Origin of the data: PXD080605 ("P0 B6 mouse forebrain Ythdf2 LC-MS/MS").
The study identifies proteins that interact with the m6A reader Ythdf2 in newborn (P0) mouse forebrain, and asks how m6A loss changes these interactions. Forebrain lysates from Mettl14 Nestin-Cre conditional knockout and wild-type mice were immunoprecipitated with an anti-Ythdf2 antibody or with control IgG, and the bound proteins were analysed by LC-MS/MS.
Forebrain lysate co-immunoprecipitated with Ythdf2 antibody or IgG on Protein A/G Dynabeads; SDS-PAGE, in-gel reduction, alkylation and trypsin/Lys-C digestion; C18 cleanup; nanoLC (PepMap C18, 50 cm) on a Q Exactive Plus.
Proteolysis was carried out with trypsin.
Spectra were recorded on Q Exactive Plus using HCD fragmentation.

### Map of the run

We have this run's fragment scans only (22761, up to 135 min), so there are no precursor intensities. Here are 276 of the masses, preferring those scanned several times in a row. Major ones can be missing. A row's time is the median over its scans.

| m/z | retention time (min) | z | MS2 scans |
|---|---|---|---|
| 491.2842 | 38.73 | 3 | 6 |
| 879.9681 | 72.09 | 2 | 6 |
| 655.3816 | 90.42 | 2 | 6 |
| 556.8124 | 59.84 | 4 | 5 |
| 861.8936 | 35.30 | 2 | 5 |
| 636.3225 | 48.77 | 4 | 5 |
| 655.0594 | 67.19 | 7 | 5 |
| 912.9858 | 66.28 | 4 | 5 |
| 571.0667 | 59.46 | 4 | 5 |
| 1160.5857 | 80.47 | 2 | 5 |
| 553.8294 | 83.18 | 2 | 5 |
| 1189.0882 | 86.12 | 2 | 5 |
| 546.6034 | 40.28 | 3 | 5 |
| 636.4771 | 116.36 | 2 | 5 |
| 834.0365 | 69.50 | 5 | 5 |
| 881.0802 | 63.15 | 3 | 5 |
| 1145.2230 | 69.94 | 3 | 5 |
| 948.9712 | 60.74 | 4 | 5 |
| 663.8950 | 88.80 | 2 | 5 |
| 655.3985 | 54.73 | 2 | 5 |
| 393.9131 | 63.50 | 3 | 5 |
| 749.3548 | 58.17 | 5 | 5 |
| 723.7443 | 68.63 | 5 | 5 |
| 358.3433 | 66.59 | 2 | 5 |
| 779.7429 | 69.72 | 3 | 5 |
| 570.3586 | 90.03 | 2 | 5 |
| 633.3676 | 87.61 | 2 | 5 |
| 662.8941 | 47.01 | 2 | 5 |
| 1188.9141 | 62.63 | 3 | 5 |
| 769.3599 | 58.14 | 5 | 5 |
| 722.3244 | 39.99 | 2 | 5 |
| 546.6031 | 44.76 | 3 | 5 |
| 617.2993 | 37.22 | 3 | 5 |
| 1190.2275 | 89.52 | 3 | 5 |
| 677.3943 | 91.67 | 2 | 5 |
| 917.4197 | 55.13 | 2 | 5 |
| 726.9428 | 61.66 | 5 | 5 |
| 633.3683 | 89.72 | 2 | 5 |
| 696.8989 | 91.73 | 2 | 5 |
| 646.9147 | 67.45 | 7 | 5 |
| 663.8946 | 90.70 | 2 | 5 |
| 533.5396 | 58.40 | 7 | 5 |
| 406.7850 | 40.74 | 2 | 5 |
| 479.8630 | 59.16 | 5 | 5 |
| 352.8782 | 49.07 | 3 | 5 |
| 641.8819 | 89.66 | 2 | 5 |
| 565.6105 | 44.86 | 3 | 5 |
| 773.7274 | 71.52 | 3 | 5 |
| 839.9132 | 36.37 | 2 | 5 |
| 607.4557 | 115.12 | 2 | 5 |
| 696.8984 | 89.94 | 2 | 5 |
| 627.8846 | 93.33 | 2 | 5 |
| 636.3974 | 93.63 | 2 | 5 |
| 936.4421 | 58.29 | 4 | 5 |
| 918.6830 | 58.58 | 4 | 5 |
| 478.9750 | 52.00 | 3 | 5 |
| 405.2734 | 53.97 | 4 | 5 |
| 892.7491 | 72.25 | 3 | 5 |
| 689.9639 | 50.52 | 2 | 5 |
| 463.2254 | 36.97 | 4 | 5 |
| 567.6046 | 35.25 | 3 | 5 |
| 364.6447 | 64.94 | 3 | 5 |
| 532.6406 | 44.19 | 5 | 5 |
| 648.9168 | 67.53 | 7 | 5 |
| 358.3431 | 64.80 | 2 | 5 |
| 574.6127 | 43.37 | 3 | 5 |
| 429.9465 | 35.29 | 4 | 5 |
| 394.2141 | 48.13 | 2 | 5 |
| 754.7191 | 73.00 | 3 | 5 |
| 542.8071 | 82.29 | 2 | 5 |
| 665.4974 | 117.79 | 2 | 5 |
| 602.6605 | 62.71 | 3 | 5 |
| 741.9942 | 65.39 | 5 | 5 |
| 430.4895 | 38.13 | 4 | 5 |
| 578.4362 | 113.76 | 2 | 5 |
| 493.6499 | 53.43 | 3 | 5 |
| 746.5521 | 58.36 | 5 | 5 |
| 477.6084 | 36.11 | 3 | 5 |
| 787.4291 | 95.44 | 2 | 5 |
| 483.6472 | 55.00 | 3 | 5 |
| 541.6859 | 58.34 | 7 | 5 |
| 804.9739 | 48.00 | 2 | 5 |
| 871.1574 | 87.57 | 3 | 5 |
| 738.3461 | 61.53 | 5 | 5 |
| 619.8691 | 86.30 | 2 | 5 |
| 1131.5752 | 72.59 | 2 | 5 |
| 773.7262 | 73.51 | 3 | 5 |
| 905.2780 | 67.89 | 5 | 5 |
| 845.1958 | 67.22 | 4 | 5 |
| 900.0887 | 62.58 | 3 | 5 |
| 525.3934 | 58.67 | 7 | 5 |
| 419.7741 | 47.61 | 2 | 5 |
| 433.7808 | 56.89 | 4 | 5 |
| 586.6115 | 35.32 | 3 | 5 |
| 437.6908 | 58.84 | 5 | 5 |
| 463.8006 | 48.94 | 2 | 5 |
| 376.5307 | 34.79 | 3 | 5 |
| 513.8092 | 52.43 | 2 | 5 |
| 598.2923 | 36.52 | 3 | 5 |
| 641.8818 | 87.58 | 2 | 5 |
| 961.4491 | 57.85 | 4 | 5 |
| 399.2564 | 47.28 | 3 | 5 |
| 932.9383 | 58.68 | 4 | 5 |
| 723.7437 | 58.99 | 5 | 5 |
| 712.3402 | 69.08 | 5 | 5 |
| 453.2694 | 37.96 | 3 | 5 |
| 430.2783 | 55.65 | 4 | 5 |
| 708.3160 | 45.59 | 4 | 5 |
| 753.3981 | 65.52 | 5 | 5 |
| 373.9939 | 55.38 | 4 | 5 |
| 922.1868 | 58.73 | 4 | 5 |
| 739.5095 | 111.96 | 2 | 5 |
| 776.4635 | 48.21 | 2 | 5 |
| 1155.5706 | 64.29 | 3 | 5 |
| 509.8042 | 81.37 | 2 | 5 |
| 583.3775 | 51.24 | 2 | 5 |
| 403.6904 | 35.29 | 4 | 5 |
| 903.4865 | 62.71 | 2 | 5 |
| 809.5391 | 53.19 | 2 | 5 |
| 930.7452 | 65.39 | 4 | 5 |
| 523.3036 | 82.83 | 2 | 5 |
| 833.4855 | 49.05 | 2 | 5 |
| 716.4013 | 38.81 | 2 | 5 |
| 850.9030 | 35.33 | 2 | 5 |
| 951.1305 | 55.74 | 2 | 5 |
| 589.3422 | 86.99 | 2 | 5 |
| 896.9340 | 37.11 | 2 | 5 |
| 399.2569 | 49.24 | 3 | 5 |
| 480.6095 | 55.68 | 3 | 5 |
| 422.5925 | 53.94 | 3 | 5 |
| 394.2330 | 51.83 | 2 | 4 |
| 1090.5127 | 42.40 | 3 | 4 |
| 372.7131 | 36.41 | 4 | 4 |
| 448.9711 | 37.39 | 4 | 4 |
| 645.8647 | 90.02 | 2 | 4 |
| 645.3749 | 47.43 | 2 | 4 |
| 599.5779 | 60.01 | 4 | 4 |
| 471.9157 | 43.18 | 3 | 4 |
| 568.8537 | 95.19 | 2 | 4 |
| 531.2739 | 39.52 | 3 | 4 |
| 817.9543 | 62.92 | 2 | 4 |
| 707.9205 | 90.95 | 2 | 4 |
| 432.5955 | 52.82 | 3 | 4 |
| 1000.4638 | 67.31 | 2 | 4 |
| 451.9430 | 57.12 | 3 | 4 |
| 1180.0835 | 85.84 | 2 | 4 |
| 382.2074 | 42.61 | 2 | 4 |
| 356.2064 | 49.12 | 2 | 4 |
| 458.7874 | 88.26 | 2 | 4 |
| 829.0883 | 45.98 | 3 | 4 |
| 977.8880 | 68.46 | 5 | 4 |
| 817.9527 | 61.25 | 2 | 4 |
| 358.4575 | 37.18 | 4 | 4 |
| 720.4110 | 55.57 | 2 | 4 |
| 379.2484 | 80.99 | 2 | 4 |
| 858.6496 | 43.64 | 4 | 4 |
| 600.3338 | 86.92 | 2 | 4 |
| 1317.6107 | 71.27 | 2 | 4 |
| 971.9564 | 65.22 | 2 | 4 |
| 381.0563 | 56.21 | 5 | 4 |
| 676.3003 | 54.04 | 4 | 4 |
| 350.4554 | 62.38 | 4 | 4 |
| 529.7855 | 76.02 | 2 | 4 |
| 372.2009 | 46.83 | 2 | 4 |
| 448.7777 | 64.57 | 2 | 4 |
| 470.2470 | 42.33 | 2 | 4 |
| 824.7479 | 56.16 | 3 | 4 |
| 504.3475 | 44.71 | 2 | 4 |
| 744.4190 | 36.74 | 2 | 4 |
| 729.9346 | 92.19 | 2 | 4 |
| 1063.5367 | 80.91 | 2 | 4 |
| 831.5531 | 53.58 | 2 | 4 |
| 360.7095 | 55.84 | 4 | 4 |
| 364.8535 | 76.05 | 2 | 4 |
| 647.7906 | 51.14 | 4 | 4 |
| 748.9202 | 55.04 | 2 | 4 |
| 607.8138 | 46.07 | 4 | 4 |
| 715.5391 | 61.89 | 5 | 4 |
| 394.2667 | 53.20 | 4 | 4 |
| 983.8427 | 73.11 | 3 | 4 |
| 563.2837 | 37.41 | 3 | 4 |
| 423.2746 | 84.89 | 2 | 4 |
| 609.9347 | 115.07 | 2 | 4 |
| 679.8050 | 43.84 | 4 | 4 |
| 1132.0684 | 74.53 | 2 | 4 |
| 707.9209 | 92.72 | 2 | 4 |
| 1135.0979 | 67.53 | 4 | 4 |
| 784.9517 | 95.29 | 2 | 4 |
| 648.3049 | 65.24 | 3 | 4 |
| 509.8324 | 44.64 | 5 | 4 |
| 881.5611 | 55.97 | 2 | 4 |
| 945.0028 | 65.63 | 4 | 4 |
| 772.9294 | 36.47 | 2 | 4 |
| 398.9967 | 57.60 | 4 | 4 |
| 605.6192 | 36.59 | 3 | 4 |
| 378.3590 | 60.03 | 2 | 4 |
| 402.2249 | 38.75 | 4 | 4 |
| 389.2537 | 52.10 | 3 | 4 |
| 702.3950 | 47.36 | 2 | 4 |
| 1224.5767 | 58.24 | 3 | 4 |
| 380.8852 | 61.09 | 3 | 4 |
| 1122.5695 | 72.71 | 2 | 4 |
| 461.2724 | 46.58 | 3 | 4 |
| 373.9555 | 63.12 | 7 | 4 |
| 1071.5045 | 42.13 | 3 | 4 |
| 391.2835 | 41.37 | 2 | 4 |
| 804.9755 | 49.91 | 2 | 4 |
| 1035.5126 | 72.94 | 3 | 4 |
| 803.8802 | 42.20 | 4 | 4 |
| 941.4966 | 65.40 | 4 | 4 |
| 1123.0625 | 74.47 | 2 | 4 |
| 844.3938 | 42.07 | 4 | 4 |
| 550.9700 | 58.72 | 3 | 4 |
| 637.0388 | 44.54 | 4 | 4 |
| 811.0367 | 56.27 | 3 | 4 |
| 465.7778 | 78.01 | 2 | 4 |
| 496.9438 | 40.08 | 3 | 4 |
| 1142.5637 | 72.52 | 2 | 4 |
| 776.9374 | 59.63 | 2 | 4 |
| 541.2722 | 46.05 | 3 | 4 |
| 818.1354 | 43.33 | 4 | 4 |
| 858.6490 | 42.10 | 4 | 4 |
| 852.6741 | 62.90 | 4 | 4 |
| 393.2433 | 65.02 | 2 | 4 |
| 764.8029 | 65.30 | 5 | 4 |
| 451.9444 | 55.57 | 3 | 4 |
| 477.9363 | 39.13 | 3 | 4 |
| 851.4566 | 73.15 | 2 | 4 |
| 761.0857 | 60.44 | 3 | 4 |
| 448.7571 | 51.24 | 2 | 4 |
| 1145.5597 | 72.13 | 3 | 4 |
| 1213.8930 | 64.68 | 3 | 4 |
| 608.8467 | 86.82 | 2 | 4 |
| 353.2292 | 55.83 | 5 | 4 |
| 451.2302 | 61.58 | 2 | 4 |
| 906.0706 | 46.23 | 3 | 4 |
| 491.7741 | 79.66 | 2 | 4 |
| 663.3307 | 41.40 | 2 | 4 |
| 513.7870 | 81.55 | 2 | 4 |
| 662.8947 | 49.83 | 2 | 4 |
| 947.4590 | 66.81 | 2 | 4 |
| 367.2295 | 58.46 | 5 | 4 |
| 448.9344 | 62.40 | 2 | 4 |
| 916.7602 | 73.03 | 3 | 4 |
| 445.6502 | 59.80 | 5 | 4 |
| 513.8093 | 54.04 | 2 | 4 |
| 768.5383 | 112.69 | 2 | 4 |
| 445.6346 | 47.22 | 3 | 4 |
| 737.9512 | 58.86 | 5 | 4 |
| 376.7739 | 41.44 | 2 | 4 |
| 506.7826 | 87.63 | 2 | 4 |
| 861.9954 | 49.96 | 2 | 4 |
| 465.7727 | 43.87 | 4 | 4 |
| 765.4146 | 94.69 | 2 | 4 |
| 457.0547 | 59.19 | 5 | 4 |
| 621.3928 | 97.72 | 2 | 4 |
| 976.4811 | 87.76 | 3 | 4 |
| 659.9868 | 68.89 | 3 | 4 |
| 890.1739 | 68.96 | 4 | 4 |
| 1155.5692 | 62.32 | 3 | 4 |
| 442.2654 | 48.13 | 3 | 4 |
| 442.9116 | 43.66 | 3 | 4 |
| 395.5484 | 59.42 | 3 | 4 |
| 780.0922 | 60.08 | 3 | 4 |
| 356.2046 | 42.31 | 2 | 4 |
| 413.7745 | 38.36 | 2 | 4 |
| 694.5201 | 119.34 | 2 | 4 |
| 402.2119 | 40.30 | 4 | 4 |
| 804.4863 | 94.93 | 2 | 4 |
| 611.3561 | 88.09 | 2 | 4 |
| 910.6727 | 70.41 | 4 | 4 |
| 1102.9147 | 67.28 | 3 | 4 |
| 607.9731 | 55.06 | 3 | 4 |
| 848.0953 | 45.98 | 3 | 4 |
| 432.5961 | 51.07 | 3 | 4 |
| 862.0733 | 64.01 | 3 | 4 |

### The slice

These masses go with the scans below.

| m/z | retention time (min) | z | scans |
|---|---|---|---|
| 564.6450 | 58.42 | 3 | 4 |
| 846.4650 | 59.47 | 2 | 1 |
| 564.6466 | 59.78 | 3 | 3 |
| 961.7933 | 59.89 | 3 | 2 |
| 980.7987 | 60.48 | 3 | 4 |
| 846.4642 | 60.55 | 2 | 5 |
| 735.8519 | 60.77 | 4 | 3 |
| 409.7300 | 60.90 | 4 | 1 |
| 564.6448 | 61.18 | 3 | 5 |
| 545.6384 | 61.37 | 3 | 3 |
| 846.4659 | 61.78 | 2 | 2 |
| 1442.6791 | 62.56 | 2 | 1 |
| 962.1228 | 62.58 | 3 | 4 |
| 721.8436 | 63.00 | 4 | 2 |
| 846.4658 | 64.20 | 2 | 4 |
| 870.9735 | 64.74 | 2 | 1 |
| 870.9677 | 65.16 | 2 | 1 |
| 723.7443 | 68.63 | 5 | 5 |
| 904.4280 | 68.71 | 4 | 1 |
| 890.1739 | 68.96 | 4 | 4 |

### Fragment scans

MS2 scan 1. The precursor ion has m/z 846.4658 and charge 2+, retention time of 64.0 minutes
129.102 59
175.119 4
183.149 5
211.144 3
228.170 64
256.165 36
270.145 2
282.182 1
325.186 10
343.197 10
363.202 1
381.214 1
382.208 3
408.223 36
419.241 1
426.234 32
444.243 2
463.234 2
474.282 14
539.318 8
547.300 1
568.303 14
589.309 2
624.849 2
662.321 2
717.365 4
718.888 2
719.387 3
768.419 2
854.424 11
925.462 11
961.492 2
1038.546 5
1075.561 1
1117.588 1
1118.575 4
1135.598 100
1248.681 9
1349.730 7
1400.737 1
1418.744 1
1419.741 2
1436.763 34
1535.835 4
Fragment annotation:
- y9, 1135.60
- a2, 228.17
- a1, 129.10
- b2, 256.17
- y12, 1436.76
- b4-H2O, 426.23
- y3, 474.28
- y9++, 568.30
- y6, 854.42
- y7, 925.46
- b3-H2O, 325.19
- b3, 343.20
- y10, 1248.68
- b5-H2O, 539.32
- y11, 1349.73
- y8, 1038.55
- LP-CO internal, 183.15
- y5, 717.37
- y1, 175.12
- y13, 1535.84
- y9-NH3, 1118.58
- y12++ isotope, 719.39
- LP internal, 211.14
- y4, 589.31
- y12++, 718.89
- y10++, 624.85
- b4, 444.24
- y13++, 768.42
- y7++, 463.23
- y12-NH3, 1419.74
- PIAHQD internal, 662.32
- y12-H2O, 1418.74
- PIA internal, 282.18
- y9-H2O, 1117.59
- PIAHQ internal, 547.30
- PIAH internal, 419.24
Potential peptides:
* (+57.02)-VVSTLPIAHQDWLR, 0.75

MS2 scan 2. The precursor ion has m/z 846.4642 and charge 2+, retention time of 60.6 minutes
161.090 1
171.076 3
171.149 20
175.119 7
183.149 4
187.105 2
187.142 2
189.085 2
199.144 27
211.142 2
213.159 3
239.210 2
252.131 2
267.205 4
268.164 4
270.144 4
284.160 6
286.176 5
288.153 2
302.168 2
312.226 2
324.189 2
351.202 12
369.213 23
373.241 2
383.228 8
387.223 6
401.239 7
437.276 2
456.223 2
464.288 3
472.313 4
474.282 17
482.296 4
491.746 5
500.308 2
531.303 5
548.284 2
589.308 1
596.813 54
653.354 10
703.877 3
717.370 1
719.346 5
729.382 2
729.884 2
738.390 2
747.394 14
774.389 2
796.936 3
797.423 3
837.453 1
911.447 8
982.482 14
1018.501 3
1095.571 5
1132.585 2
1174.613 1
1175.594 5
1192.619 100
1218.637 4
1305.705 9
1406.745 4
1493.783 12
Fragment annotation:
- y9, 1192.62
- y9++, 596.81
- b2, 199.14
- b4-H2O, 369.21
- a2, 171.15
- y3, 474.28
- y12++, 747.39
- y7, 982.48
- y12, 1493.78
- y10++, 653.35
- y10, 1305.71
- y6, 911.45
- VSTL internal, 401.24
- y1, 175.12
- STL-H2O internal, 284.16
- b4, 387.22
- b3, 286.18
- y9-NH3, 1175.59
- PIAH(+57.02)QD internal, 719.35
- y8, 1095.57
- y7++, 491.75
- VST-H2O internal, 270.14
- a5, 472.31
- b3-H2O, 268.16
- y11, 1406.75
- b5-H2O, 482.30
- b11, 1218.64
- LP-CO internal, 183.15
- y11++, 703.88
- ST-H2O internal, 171.08
- y13++, 796.94
- y8++, 548.28
- LP internal, 211.14
- ST internal, 189.09
- VST internal, 288.15
- STL internal, 302.17
- y12-H2O++, 738.39
- b5, 500.31
- VS internal, 187.11
- y4, 589.31
- y9-H2O, 1174.61
- precursor-H2O++, 837.45
- y5, 717.37
- ST-CO internal, 161.09
Potential peptides:
* VVSTLPIAH(+57.02)QDWLR, 0.70

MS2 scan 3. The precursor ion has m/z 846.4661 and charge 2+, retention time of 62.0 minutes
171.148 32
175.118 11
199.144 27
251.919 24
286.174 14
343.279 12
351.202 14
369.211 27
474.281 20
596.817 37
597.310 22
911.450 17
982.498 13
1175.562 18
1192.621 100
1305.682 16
Fragment annotation:
- y9, 1192.62
- y9++, 596.82
- a2, 171.15
- b4-H2O, 369.21
- b2, 199.14
- y3, 474.28
- y6, 911.45
- y10, 1305.68
- b3, 286.17
- y7, 982.50
- y1, 175.12
Potential peptides:
* VVSTLPIAH(+57.02)QDWLR, 0.45
* VVSTLPIAHQD(+57.02)WLR, 0.25

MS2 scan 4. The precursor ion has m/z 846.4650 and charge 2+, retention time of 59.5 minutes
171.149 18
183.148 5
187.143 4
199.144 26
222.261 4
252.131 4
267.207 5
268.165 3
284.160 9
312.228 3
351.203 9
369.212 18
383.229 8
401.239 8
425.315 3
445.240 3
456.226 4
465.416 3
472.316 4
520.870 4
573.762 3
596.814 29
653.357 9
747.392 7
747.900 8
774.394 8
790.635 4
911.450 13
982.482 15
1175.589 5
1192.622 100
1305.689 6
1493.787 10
Fragment annotation:
- y9, 1192.62
- y9++, 596.81
- b2, 199.14
- a2, 171.15
- b4-H2O, 369.21
- y7, 982.48
- y6, 911.45
- y12, 1493.79
- y10++, 653.36
- VSTL internal, 401.24
- y5, 774.39
- y12++ isotope, 747.90
- y12++, 747.39
- y9-NH3, 1175.59
- b3-H2O, 268.17
Potential peptides:
* VVSTLPIAHQD(+57.02)WLR, 0.35

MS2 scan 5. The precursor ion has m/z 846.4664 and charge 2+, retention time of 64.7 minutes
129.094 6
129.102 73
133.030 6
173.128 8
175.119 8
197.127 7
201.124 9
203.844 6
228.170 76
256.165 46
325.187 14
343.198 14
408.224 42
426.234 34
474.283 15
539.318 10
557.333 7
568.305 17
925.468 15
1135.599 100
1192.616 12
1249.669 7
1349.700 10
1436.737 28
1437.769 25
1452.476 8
Fragment annotation:
- y9, 1135.60
- a2, 228.17
- a1, 129.10
- b2, 256.17
- b4-H2O, 426.23
- y9++, 568.31
- y7, 925.47
- y3, 474.28
- b3, 343.20
- b3-H2O, 325.19
- b5-H2O, 539.32
- y1, 175.12
- b5, 557.33
Potential peptides:
* (+57.02)-VVSTLPIAHQDWLR, 0.35

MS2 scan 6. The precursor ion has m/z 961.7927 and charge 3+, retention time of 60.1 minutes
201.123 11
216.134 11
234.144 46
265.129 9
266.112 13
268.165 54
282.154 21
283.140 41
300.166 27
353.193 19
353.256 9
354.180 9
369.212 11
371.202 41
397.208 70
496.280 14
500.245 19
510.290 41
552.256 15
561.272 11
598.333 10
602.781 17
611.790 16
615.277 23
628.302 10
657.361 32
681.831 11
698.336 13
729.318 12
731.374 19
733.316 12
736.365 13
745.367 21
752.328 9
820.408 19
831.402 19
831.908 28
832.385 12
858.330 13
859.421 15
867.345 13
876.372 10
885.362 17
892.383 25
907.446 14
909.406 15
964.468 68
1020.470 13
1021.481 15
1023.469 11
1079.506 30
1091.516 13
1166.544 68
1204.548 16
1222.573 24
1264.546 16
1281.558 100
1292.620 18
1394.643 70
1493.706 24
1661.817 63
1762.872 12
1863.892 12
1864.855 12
Fragment annotation:
- y11, 1281.56
- y12, 1394.64
- y3, 397.21
- y10, 1166.54
- y8, 964.47
- y15, 1661.82
- PAV internal, 268.17
- y2, 234.14
- y4, 510.29
- b3-NH3, 283.14
- b4, 371.20
- y5, 657.36
- y9, 1079.51
- y15++ isotope, 831.91
- b3, 300.17
- b8, 892.38
- b11, 1222.57
- y13, 1493.71
- b6, 615.28
- b3-H2O, 282.15
- b14++, 745.37
- b5, 500.25
- y15++, 831.40
- b4-H2O, 353.19
- y6, 820.41
- y23++, 1292.62
- b11-H2O++, 602.78
- b11++, 611.79
- b11-H2O, 1204.55
- y11-NH3, 1264.55
- b9 isotope, 1021.48
- b10-H2O++, 552.26
- b16++, 859.42
- PAVLD internal, 496.28
- y7, 907.45
- b14-H2O++, 736.37
- b9, 1020.47
- b7, 729.32
- y17, 1863.89
- y16, 1762.87
- y2-H2O, 216.13
- b20-H2O++, 1023.47
- TPAV internal, 369.21
- b10++, 561.27
- b4-NH3, 354.18
Potential peptides:
* NGKAEDNYKTTPAVLDSDGSYFLYSK, 0.99

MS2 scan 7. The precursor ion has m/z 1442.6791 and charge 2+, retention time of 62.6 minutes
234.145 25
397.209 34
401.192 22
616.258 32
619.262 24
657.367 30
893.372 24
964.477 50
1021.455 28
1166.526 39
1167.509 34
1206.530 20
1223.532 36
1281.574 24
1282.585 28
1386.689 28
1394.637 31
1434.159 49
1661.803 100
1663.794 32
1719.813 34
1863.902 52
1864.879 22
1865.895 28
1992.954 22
Compared with scan 6, this peptide measures about 0.99 Da heavier. The peaks in common include scan 6's y3, y5, y8, y10, y11, y12, y15 and y17. Shifted by that mass: scan 6's b6 to 616.26, b8 to 893.37, b9 to 1021.46.
Fragment annotation:
- y15, 1661.80
- y17, 1863.90
- y8, 964.48
- precursor-NH3++, 1434.16
- y10, 1166.53
- b11, 1223.53
- y3, 397.21
- b6, 616.26
- y12, 1394.64
- y5, 657.37
- y11 isotope, 1282.59
- b9, 1021.46
- y2, 234.15
- b8, 893.37
- y11, 1281.57
- b11-NH3, 1206.53
Potential peptides:
* N(+0.98)GKAEDNYKTTPAVLDSDGSYFLYSK, 0.75

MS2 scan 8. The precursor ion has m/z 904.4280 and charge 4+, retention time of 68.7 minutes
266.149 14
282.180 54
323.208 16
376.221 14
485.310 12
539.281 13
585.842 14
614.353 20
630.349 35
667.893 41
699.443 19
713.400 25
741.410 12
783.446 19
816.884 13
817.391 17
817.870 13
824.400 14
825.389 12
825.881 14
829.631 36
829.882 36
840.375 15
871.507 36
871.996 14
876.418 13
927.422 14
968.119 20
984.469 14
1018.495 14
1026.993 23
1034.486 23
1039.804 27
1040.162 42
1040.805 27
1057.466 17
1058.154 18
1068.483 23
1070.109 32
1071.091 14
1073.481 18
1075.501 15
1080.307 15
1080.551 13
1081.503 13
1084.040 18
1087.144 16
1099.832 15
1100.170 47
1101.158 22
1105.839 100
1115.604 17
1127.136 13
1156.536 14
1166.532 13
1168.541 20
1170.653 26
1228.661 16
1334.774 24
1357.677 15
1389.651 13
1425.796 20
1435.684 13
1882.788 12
Fragment annotation:
- y27+++, 1105.84
- b3-H2O, 282.18
- y27++++ isotope, 829.88
- y27++++, 829.63
- y25+++, 1039.80
- y26+++, 1073.48
- y7, 984.47
- y3, 376.22
- y4, 539.28
- y14++, 876.42
Potential peptides:
* LSVPTSEWQRGDVFTC(+57.02)SVMHEALH(+57.02)NHYTQK, 0.20
* LSVPTSEWQRGDVFTC(+57.02)SVMHEALHNH(+57.02)YTQK, 0.20

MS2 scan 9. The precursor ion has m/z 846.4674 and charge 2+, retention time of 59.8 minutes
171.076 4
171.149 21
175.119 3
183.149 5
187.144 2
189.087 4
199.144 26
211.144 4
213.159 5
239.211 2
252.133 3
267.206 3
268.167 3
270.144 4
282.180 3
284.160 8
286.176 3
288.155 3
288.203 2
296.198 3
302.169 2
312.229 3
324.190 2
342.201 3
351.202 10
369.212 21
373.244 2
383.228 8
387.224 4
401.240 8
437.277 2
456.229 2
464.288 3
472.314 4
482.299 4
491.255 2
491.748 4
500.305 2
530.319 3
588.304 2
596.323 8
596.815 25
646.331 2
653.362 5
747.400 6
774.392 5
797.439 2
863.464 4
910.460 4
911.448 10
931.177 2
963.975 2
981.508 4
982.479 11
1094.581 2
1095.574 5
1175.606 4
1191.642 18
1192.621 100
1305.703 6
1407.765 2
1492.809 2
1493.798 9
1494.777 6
Fragment annotation:
- y9, 1192.62
- b2, 199.14
- y9++, 596.82
- a2, 171.15
- b4-H2O, 369.21
- y7, 982.48
- y6, 911.45
- y12, 1493.80
- STL-H2O internal, 284.16
- VSTL internal, 401.24
- y12++, 747.40
- y10, 1305.70
- y5, 774.39
- y10++, 653.36
- y8, 1095.57
- LP-CO internal, 183.15
- b5-H2O, 482.30
- b4, 387.22
- VST-H2O internal, 270.14
- a5, 472.31
- y9-NH3, 1175.61
- ST-H2O internal, 171.08
- LP internal, 211.14
- ST internal, 189.09
- y7++, 491.75
- y1, 175.12
- b3-H2O, 268.17
- b3, 286.18
- VST internal, 288.16
- PIA internal, 282.18
- STL internal, 302.17
- y4, 646.33
- b5, 500.31
- y9-NH3++, 588.30
- y2, 288.20
Potential peptides:
* VVSTLPIAHQD(+57.02)WLR, 0.75

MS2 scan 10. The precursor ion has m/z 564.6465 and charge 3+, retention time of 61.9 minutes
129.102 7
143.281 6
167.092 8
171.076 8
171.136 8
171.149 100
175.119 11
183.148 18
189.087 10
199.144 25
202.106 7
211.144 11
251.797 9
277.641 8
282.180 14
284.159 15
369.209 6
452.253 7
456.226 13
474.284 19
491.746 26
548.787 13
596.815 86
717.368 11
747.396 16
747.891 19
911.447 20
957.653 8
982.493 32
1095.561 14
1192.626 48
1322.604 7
Fragment annotation:
- a2, 171.15
- y9++, 596.82
- y9, 1192.63
- y7, 982.49
- y7++, 491.75
- b2, 199.14
- y6, 911.45
- y3, 474.28
- y12++ isotope, 747.89
- LP-CO internal, 183.15
- y12++, 747.40
- PIA internal, 282.18
- y8, 1095.56
- y6++, 456.23
- y5, 717.37
- LP internal, 211.14
- y1, 175.12
- ST internal, 189.09
- ST-H2O internal, 171.08
- b4-H2O, 369.21
Potential peptides:
* VVSTLPIAH(+57.02)QDWLR, 0.75

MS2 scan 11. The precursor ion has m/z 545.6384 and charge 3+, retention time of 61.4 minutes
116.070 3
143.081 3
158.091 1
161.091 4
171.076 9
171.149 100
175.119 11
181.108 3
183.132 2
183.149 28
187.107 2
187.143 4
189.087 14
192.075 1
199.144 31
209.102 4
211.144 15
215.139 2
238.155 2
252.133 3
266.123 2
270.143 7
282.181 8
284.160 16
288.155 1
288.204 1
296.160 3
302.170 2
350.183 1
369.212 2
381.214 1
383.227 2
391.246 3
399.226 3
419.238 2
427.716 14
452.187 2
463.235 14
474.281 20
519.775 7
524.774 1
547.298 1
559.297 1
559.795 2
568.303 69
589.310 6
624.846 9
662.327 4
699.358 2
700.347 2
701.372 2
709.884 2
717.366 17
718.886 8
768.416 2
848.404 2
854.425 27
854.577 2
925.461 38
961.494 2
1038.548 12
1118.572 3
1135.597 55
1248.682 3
Fragment annotation:
- a2, 171.15
- y9++, 568.30
- y9, 1135.60
- y7, 925.46
- b2, 199.14
- LP-CO internal, 183.15
- y6, 854.43
- y3, 474.28
- y5, 717.37
- STL-H2O internal, 284.16
- LP internal, 211.14
- ST internal, 189.09
- y7++, 463.24
- y6++, 427.72
- y8, 1038.55
- y1, 175.12
- y10++, 624.85
- ST-H2O internal, 171.08
- PIA internal, 282.18
- y12++, 718.89
- y8++, 519.78
- VST-H2O internal, 270.14
- y4, 589.31
- PIAHQD internal, 662.33
- TL-CO internal, 187.14
- ST-CO internal, 161.09
- AH internal, 209.10
- y9-NH3, 1118.57
- y10, 1248.68
- AH-CO internal, 181.11
- STLP internal, 399.23
- y9-NH3++, 559.80
- y12-H2O++, 709.88
- y5-NH3, 700.35
- VS internal, 187.11
- y13++, 768.42
- AHQD internal, 452.19
- b4-H2O, 369.21
- PIAH internal, 419.24
- y5-H2O, 699.36
- STL internal, 302.17
- HQ internal, 266.12
- TL internal, 215.14
- y5-H2O++, 350.18
- y2, 288.20
- VST internal, 288.16
- y9-H2O++, 559.30
- y1-NH3, 158.09
- PIAHQ internal, 547.30
Potential peptides:
* VVSTLPIAHQDWLR, 0.99

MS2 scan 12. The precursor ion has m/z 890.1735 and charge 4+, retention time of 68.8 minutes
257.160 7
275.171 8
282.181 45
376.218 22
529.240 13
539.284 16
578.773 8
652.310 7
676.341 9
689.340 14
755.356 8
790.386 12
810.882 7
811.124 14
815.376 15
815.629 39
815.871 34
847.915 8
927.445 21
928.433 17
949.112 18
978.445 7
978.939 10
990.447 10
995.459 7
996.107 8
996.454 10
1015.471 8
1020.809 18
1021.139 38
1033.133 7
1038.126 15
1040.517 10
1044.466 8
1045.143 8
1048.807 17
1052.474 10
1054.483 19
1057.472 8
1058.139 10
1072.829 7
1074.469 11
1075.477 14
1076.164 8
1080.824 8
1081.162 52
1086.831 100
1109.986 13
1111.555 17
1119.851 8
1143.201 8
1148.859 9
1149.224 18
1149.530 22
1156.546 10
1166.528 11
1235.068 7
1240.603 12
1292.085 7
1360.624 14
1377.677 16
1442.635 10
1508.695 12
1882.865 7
Fragment annotation:
- y27+++, 1086.83
- b3-H2O, 282.18
- y27++++ isotope, 815.63
- y25+++ isotope, 1021.14
- y3, 376.22
- y7, 927.45
- y26+++, 1054.48
- y25+++, 1020.81
- y9, 1111.56
- y11, 1377.68
- y4, 539.28
- y27++++, 815.38
- y11-NH3, 1360.62
- y11++, 689.34
- y10, 1240.60
- y6, 790.39
- y12, 1508.70
- y16++ isotope, 978.94
- y8, 1040.52
- y29+++, 1148.86
- y5, 676.34
- y2, 275.17
- y14++, 847.92
- y28+++, 1119.85
- y2-H2O, 257.16
- y16++, 978.45
Potential peptides:
* LSVPTSEWQRGDVFTC(+57.02)SVMHEALHNHYTQK, 0.99

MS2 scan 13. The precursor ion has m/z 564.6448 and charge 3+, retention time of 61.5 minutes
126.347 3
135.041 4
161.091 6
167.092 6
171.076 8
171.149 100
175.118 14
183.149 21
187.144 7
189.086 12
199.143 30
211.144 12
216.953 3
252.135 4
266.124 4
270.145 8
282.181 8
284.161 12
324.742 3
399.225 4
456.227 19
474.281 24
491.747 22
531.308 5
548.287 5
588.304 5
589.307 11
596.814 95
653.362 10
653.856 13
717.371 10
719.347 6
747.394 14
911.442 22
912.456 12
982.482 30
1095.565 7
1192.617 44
Against scan 11, this peptide measures about 57.02 Da heavier. Recurring here: scan 11's b2, y1, y3, y4 and y5. Shifted by that mass, divided by the ion's charge: scan 11's y6 to 911.44, y6++ to 456.23, y7 to 982.48, y7++ to 491.75, y8 to 1095.57.
Fragment annotation:
- a2, 171.15
- y9++, 596.81
- y9, 1192.62
- y7, 982.48
- b2, 199.14
- y3, 474.28
- y7++, 491.75
- y6, 911.44
- LP-CO internal, 183.15
- y6++, 456.23
- y1, 175.12
- y12++, 747.39
- ST internal, 189.09
- LP internal, 211.14
- y4, 589.31
- y5, 717.37
- PIA internal, 282.18
- ST-H2O internal, 171.08
- y8, 1095.57
- PIAH(+57.02)QD internal, 719.35
- ST-CO internal, 161.09
- y8++, 548.29
- y9-NH3++, 588.30
- AH(+57.02) internal, 266.12
- STLP internal, 399.23
Potential peptides:
* VVSTLPIAH(+57.02)QDWLR, 0.90

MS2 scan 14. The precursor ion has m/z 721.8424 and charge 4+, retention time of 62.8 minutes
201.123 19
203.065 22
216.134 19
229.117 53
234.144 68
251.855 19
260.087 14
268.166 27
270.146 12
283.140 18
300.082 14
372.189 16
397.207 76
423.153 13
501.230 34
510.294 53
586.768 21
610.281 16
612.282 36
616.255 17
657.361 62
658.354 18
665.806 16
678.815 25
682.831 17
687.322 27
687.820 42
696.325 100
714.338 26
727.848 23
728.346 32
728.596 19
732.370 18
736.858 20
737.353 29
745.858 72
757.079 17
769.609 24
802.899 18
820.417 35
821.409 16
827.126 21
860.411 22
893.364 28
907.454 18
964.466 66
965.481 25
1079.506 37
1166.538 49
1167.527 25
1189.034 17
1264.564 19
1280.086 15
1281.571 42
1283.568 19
Relative to scan 6, this peptide measures about 0.98 Da heavier. Recurring here: scan 6's y4, y5, y6, y7, y8, y9, y10 and y11. Moved by the same mass, divided by the ion's charge: scan 6's b4 to 372.19, b5 to 501.23, b6 to 616.26, b8 to 893.36, b11++ to 612.28.
Fragment annotation:
- b13++, 696.33
- y3, 397.21
- b14++, 745.86
- y2, 234.14
- y8, 964.47
- y5, 657.36
- y4, 510.29
- LD internal, 229.12
- y10, 1166.54
- y11, 1281.57
- b13-NH3++, 687.82
- y9, 1079.51
- b11++, 612.28
- y6, 820.42
- b5, 501.23
- b14-NH3++, 737.35
- b8, 893.36
- b13-H2O++, 687.32
- PAV internal, 268.17
- DS internal, 203.07
- b14-H2O++, 736.86
- LD-CO internal, 201.12
- y2-H2O, 216.13
- b3-H2O, 283.14
- y7, 907.45
- b6, 616.26
- b4, 372.19
- SDG internal, 260.09
- DGSY internal, 423.15
- TPA internal, 270.15
Potential peptides:
* N(+0.98)GKAEDNYKTTPAVLDSDGSYFLYSK, 0.90

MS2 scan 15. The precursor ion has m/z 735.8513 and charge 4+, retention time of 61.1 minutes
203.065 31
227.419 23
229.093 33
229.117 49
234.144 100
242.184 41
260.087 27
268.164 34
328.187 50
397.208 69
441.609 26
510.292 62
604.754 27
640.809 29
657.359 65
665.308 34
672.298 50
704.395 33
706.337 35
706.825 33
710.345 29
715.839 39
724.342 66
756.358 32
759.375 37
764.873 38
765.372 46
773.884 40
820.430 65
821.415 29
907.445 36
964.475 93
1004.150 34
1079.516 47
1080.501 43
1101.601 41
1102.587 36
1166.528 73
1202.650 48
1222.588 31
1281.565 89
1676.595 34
Relative to scan 6, the neutral mass is about 57.02 Da heavier. Recurring here: scan 6's y3, y4, y5, y7, y8, y9, y10 and y11. Shifted by that mass, divided by the ion's charge: that scan's b6 to 672.30, b14++ to 773.88.
Fragment annotation:
- y2, 234.14
- y8, 964.48
- y11, 1281.57
- y10, 1166.53
- y3, 397.21
- b13++, 724.34
- y5, 657.36
- y6, 820.43
- y4, 510.29
- VLD internal, 328.19
- b6, 672.30
- LD internal, 229.12
- y9, 1079.52
- b14-NH3++, 765.37
- b14++, 773.88
- b13-NH3++, 715.84
- b14-H2O++, 764.87
- y7, 907.45
- PAV internal, 268.16
- b2, 229.09
- DS internal, 203.07
- b15-H2O++, 821.42
- SDG internal, 260.09
Potential peptides:
* (+57.02)-NGKAEDNYKTTPAVLDSDGSYFLYSK, 0.60

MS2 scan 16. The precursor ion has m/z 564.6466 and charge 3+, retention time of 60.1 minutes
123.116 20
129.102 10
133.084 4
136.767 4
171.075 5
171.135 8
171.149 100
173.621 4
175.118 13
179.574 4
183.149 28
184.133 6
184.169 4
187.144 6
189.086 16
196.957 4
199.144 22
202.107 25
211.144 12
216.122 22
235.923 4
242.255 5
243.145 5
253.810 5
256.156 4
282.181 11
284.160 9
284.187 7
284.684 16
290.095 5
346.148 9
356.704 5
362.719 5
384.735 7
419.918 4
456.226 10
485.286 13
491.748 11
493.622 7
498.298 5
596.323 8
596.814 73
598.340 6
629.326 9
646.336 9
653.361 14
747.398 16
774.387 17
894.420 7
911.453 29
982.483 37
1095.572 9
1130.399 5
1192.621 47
Same precursor as scan 13. A modification may sit on another residue here, which would move the fragments between the two sites. Shared peaks include scan 13's y6, y6++, y7, y7++, y8, y9, y9++ and y12++.
Fragment annotation:
- a2, 171.15
- y9++, 596.81
- y9, 1192.62
- y7, 982.48
- y6, 911.45
- LP-CO internal, 183.15
- b2, 199.14
- y5, 774.39
- y12++, 747.40
- ST internal, 189.09
- y10++, 653.36
- y1, 175.12
- LP internal, 211.14
- PIA internal, 282.18
- y7++, 491.75
- y6++, 456.23
- y8, 1095.57
- y4, 646.34
- y6-NH3, 894.42
- ST-H2O internal, 171.08
Potential peptides:
* VVSTLPIAHQD(+57.02)WLR, 0.70

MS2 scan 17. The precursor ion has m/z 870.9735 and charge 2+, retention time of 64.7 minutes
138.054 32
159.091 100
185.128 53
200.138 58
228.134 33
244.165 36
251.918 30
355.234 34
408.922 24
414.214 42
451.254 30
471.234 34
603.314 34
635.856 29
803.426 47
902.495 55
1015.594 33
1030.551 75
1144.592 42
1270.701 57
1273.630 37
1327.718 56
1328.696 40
Fragment annotation:
- imm W, 159.09
- a2, 200.14
- y13, 1270.70
- y14, 1327.72
- y9, 902.50
- y8, 803.43
- b3, 414.21
- y2, 244.17
- b4, 471.23
- y6, 603.31
- b2, 228.13
- y13++, 635.86
Potential peptides:
* NLWGPGTLVTVSSGQPK, 0.90

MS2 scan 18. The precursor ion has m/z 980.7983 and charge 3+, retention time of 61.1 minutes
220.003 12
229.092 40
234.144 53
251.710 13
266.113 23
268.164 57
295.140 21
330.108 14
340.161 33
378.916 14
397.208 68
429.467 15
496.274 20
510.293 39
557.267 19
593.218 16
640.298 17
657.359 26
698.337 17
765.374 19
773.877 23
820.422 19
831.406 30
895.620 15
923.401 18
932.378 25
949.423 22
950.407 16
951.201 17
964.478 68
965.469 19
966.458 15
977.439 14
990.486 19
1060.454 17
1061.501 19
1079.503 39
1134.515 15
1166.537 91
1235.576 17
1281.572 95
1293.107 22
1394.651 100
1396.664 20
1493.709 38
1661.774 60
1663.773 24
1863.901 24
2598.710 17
Against scan 6, this peptide measures about 57.02 Da heavier. Shared peaks include scan 6's y8, y9, y10, y11, y12, y13, y15++ and y17. Moved by the same mass, divided by the ion's charge: that scan's b5 to 557.27, b11++ to 640.30, b14++ to 773.88.
Fragment annotation:
- y12, 1394.65
- y11, 1281.57
- y10, 1166.54
- y3, 397.21
- y8, 964.48
- PAV internal, 268.16
- y2, 234.14
- b2, 229.09
- y9, 1079.50
- y4, 510.29
- y13, 1493.71
- b3-NH3, 340.16
- y15++, 831.41
- y5, 657.36
- b8-NH3, 932.38
- y17, 1863.90
- b14++, 773.88
- PAVLD internal, 496.27
- y6, 820.42
- b5, 557.27
- y9-H2O, 1061.50
- b11++, 640.30
Potential peptides:
* (+57.02)-NGKAEDNYKTTPAVLDSDGSYFLYSK, 0.60
* NGK(+57.02)AEDNYKTTPAVLDSDGSYFLYSK, 0.10

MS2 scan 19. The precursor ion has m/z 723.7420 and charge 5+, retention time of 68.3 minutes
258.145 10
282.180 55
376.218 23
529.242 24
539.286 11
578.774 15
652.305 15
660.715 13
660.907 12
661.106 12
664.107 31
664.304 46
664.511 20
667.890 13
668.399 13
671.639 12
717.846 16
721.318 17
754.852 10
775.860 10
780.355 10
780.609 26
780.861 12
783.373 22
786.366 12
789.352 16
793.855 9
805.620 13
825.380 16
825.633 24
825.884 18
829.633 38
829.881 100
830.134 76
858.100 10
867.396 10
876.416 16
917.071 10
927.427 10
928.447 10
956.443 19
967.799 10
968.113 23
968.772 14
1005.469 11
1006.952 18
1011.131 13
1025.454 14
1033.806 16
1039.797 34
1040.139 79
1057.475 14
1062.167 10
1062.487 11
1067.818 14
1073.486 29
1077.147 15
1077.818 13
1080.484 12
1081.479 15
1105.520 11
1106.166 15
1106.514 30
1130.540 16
Fragment annotation:
- y25+++ isotope, 1040.14
- b3-H2O, 282.18
- y25+++, 1039.80
- y26+++, 1073.49
- y3, 376.22
- y12++, 783.37
- y15++, 956.44
- y16++, 1006.95
- y11++, 717.85
- y14++, 876.42
- y17++, 1080.48
- y16+++, 671.64
- y4, 539.29
- y2-NH3, 258.15
- y7, 927.43
- y23+++, 967.80
- y14-H2O++, 867.40
Potential peptides:
* LSVPTSEWQRGDVFTC(+57.02)SVMH(+57.02)EALHNHYTQK, 0.20
* LSVPTSEWQRGDVFTC(+57.02)SVMHE(+57.02)ALHNHYTQK, 0.10

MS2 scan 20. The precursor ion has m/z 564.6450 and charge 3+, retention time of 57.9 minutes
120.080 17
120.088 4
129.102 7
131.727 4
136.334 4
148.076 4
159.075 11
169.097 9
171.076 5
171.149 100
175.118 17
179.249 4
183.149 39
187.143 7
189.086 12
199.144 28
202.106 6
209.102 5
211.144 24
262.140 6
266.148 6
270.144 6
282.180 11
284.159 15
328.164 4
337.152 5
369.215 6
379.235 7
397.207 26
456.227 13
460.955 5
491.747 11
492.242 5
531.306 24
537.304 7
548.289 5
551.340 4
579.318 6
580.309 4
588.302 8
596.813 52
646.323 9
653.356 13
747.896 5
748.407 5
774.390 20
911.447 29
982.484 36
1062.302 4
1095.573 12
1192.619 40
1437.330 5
Fragment annotation: no assignments
Potential peptides: no confident match

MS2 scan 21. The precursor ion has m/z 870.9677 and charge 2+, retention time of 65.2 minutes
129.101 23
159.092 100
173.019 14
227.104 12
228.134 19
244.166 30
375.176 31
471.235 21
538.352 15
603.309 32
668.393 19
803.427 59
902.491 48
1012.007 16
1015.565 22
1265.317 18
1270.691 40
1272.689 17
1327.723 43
Same precursor as scan 17 and at about the same time. Recurring here: scan 17's b2, b4, y2, y6, y8, y9, y13 and y14.
Fragment annotation:
- imm W, 159.09
- y8, 803.43
- y9, 902.49
- y14, 1327.72
- y13, 1270.69
- y6, 603.31
- y2, 244.17
- y1-H2O, 129.10
- b4, 471.24
- b2, 228.13
Potential peptides:
* NLWGPGTLVTVSSGQPK, 0.99

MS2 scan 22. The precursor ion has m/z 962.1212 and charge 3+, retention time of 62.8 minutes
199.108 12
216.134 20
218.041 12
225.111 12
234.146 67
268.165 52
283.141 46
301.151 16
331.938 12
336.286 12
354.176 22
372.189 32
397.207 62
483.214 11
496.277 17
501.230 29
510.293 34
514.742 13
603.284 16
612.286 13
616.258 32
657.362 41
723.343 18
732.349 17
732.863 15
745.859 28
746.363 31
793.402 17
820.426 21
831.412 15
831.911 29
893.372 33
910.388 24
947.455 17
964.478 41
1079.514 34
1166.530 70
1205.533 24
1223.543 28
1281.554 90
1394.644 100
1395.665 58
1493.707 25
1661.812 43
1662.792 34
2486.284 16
The same neutral mass as scan 14, at another charge and at about the same time. Recurring here: scan 14's y3, y4, y5, y6, y8, y9, y10 and y11.
Fragment annotation:
- y12, 1394.64
- y11, 1281.55
- y10, 1166.53
- y2, 234.15
- y3, 397.21
- PAV internal, 268.17
- b3-H2O, 283.14
- y15, 1661.81
- y8, 964.48
- y5, 657.36
- y4, 510.29
- y9, 1079.51
- b8, 893.37
- b4, 372.19
- b6, 616.26
- b14++ isotope, 746.36
- y15++ isotope, 831.91
- b5, 501.23
- b14++, 745.86
- b11, 1223.54
- y13, 1493.71
- b11-H2O, 1205.53
- b4-H2O, 354.18
- y6, 820.43
- y2-H2O, 216.13
- PAVLD internal, 496.28
- b15-H2O++, 793.40
- y8-NH3, 947.46
- b3, 301.15
- b11-H2O++, 603.28
- y15++, 831.41
- b11++, 612.29
- y3++, 199.11
- b5-H2O, 483.21
Potential peptides:
* N(+0.98)GKAEDNYKTTPAVLDSDGSYFLYSK, 0.98

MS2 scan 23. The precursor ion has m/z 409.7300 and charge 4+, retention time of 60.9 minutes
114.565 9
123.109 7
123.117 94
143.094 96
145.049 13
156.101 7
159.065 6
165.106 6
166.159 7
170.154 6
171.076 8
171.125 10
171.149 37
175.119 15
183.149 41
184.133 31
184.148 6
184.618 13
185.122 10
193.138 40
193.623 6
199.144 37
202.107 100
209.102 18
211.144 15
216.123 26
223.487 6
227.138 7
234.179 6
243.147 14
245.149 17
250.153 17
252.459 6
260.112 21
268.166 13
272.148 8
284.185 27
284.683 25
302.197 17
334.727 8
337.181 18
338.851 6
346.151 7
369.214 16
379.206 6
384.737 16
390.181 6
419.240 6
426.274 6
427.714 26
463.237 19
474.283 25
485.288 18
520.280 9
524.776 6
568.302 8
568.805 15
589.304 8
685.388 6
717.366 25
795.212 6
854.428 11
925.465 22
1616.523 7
Fragment annotation:
- b2, 199.14
- a2, 171.15
- y6++, 427.71
- y3, 474.28
- y5, 717.37
- y7, 925.47
- y7++, 463.24
- b4-H2O, 369.21
- y9++ isotope, 568.81
- y1, 175.12
- b3-H2O, 268.17
- y6, 854.43
- y4, 589.30
- y9++, 568.30
- y9+++, 379.21
- PIAH internal, 419.24
Potential peptides:
* VVSTLPIAHQDWLR via the M+1 peak, 0.99

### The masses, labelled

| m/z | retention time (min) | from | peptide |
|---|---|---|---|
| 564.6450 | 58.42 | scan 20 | unlabelled |
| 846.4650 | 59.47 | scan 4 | VVSTLPIAHQD(+57.02)WLR (only a guess) |
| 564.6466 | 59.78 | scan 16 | VVSTLPIAHQD(+57.02)WLR (uncertain) |
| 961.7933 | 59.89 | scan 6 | NGKAEDNYKTTPAVLDSDGSYFLYSK |
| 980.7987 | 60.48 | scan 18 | (+57.02)-NGKAEDNYKTTPAVLDSDGSYFLYSK (uncertain) |
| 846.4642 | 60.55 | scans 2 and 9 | VVSTLPIAHQD(+57.02)WLR (uncertain) |
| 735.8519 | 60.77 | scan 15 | (+57.02)-NGKAEDNYKTTPAVLDSDGSYFLYSK (uncertain) |
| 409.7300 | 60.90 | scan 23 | VVSTLPIAHQDWLR via the M+1 peak |
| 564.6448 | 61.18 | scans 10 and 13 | VVSTLPIAH(+57.02)QDWLR |
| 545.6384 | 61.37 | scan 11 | VVSTLPIAHQDWLR |
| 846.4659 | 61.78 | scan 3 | VVSTLPIAH(+57.02)QDWLR (only a guess) |
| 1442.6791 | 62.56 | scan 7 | N(+0.98)GKAEDNYKTTPAVLDSDGSYFLYSK (uncertain) |
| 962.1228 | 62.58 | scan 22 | N(+0.98)GKAEDNYKTTPAVLDSDGSYFLYSK |
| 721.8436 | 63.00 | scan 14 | N(+0.98)GKAEDNYKTTPAVLDSDGSYFLYSK |
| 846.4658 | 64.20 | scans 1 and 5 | (+57.02)-VVSTLPIAHQDWLR (uncertain) |
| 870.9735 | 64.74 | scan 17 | NLWGPGTLVTVSSGQPK |
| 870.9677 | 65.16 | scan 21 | NLWGPGTLVTVSSGQPK |
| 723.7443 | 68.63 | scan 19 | LSVPTSEWQRGDVFTC(+57.02)SVMH(+57.02)EALHNHYTQK (only a guess) |
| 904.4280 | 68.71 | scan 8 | LSVPTSEWQRGDVFTC(+57.02)SVMHEALH(+57.02)NHYTQK (only a guess) |
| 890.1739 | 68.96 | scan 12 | LSVPTSEWQRGDVFTC(+57.02)SVMHEALHNHYTQK |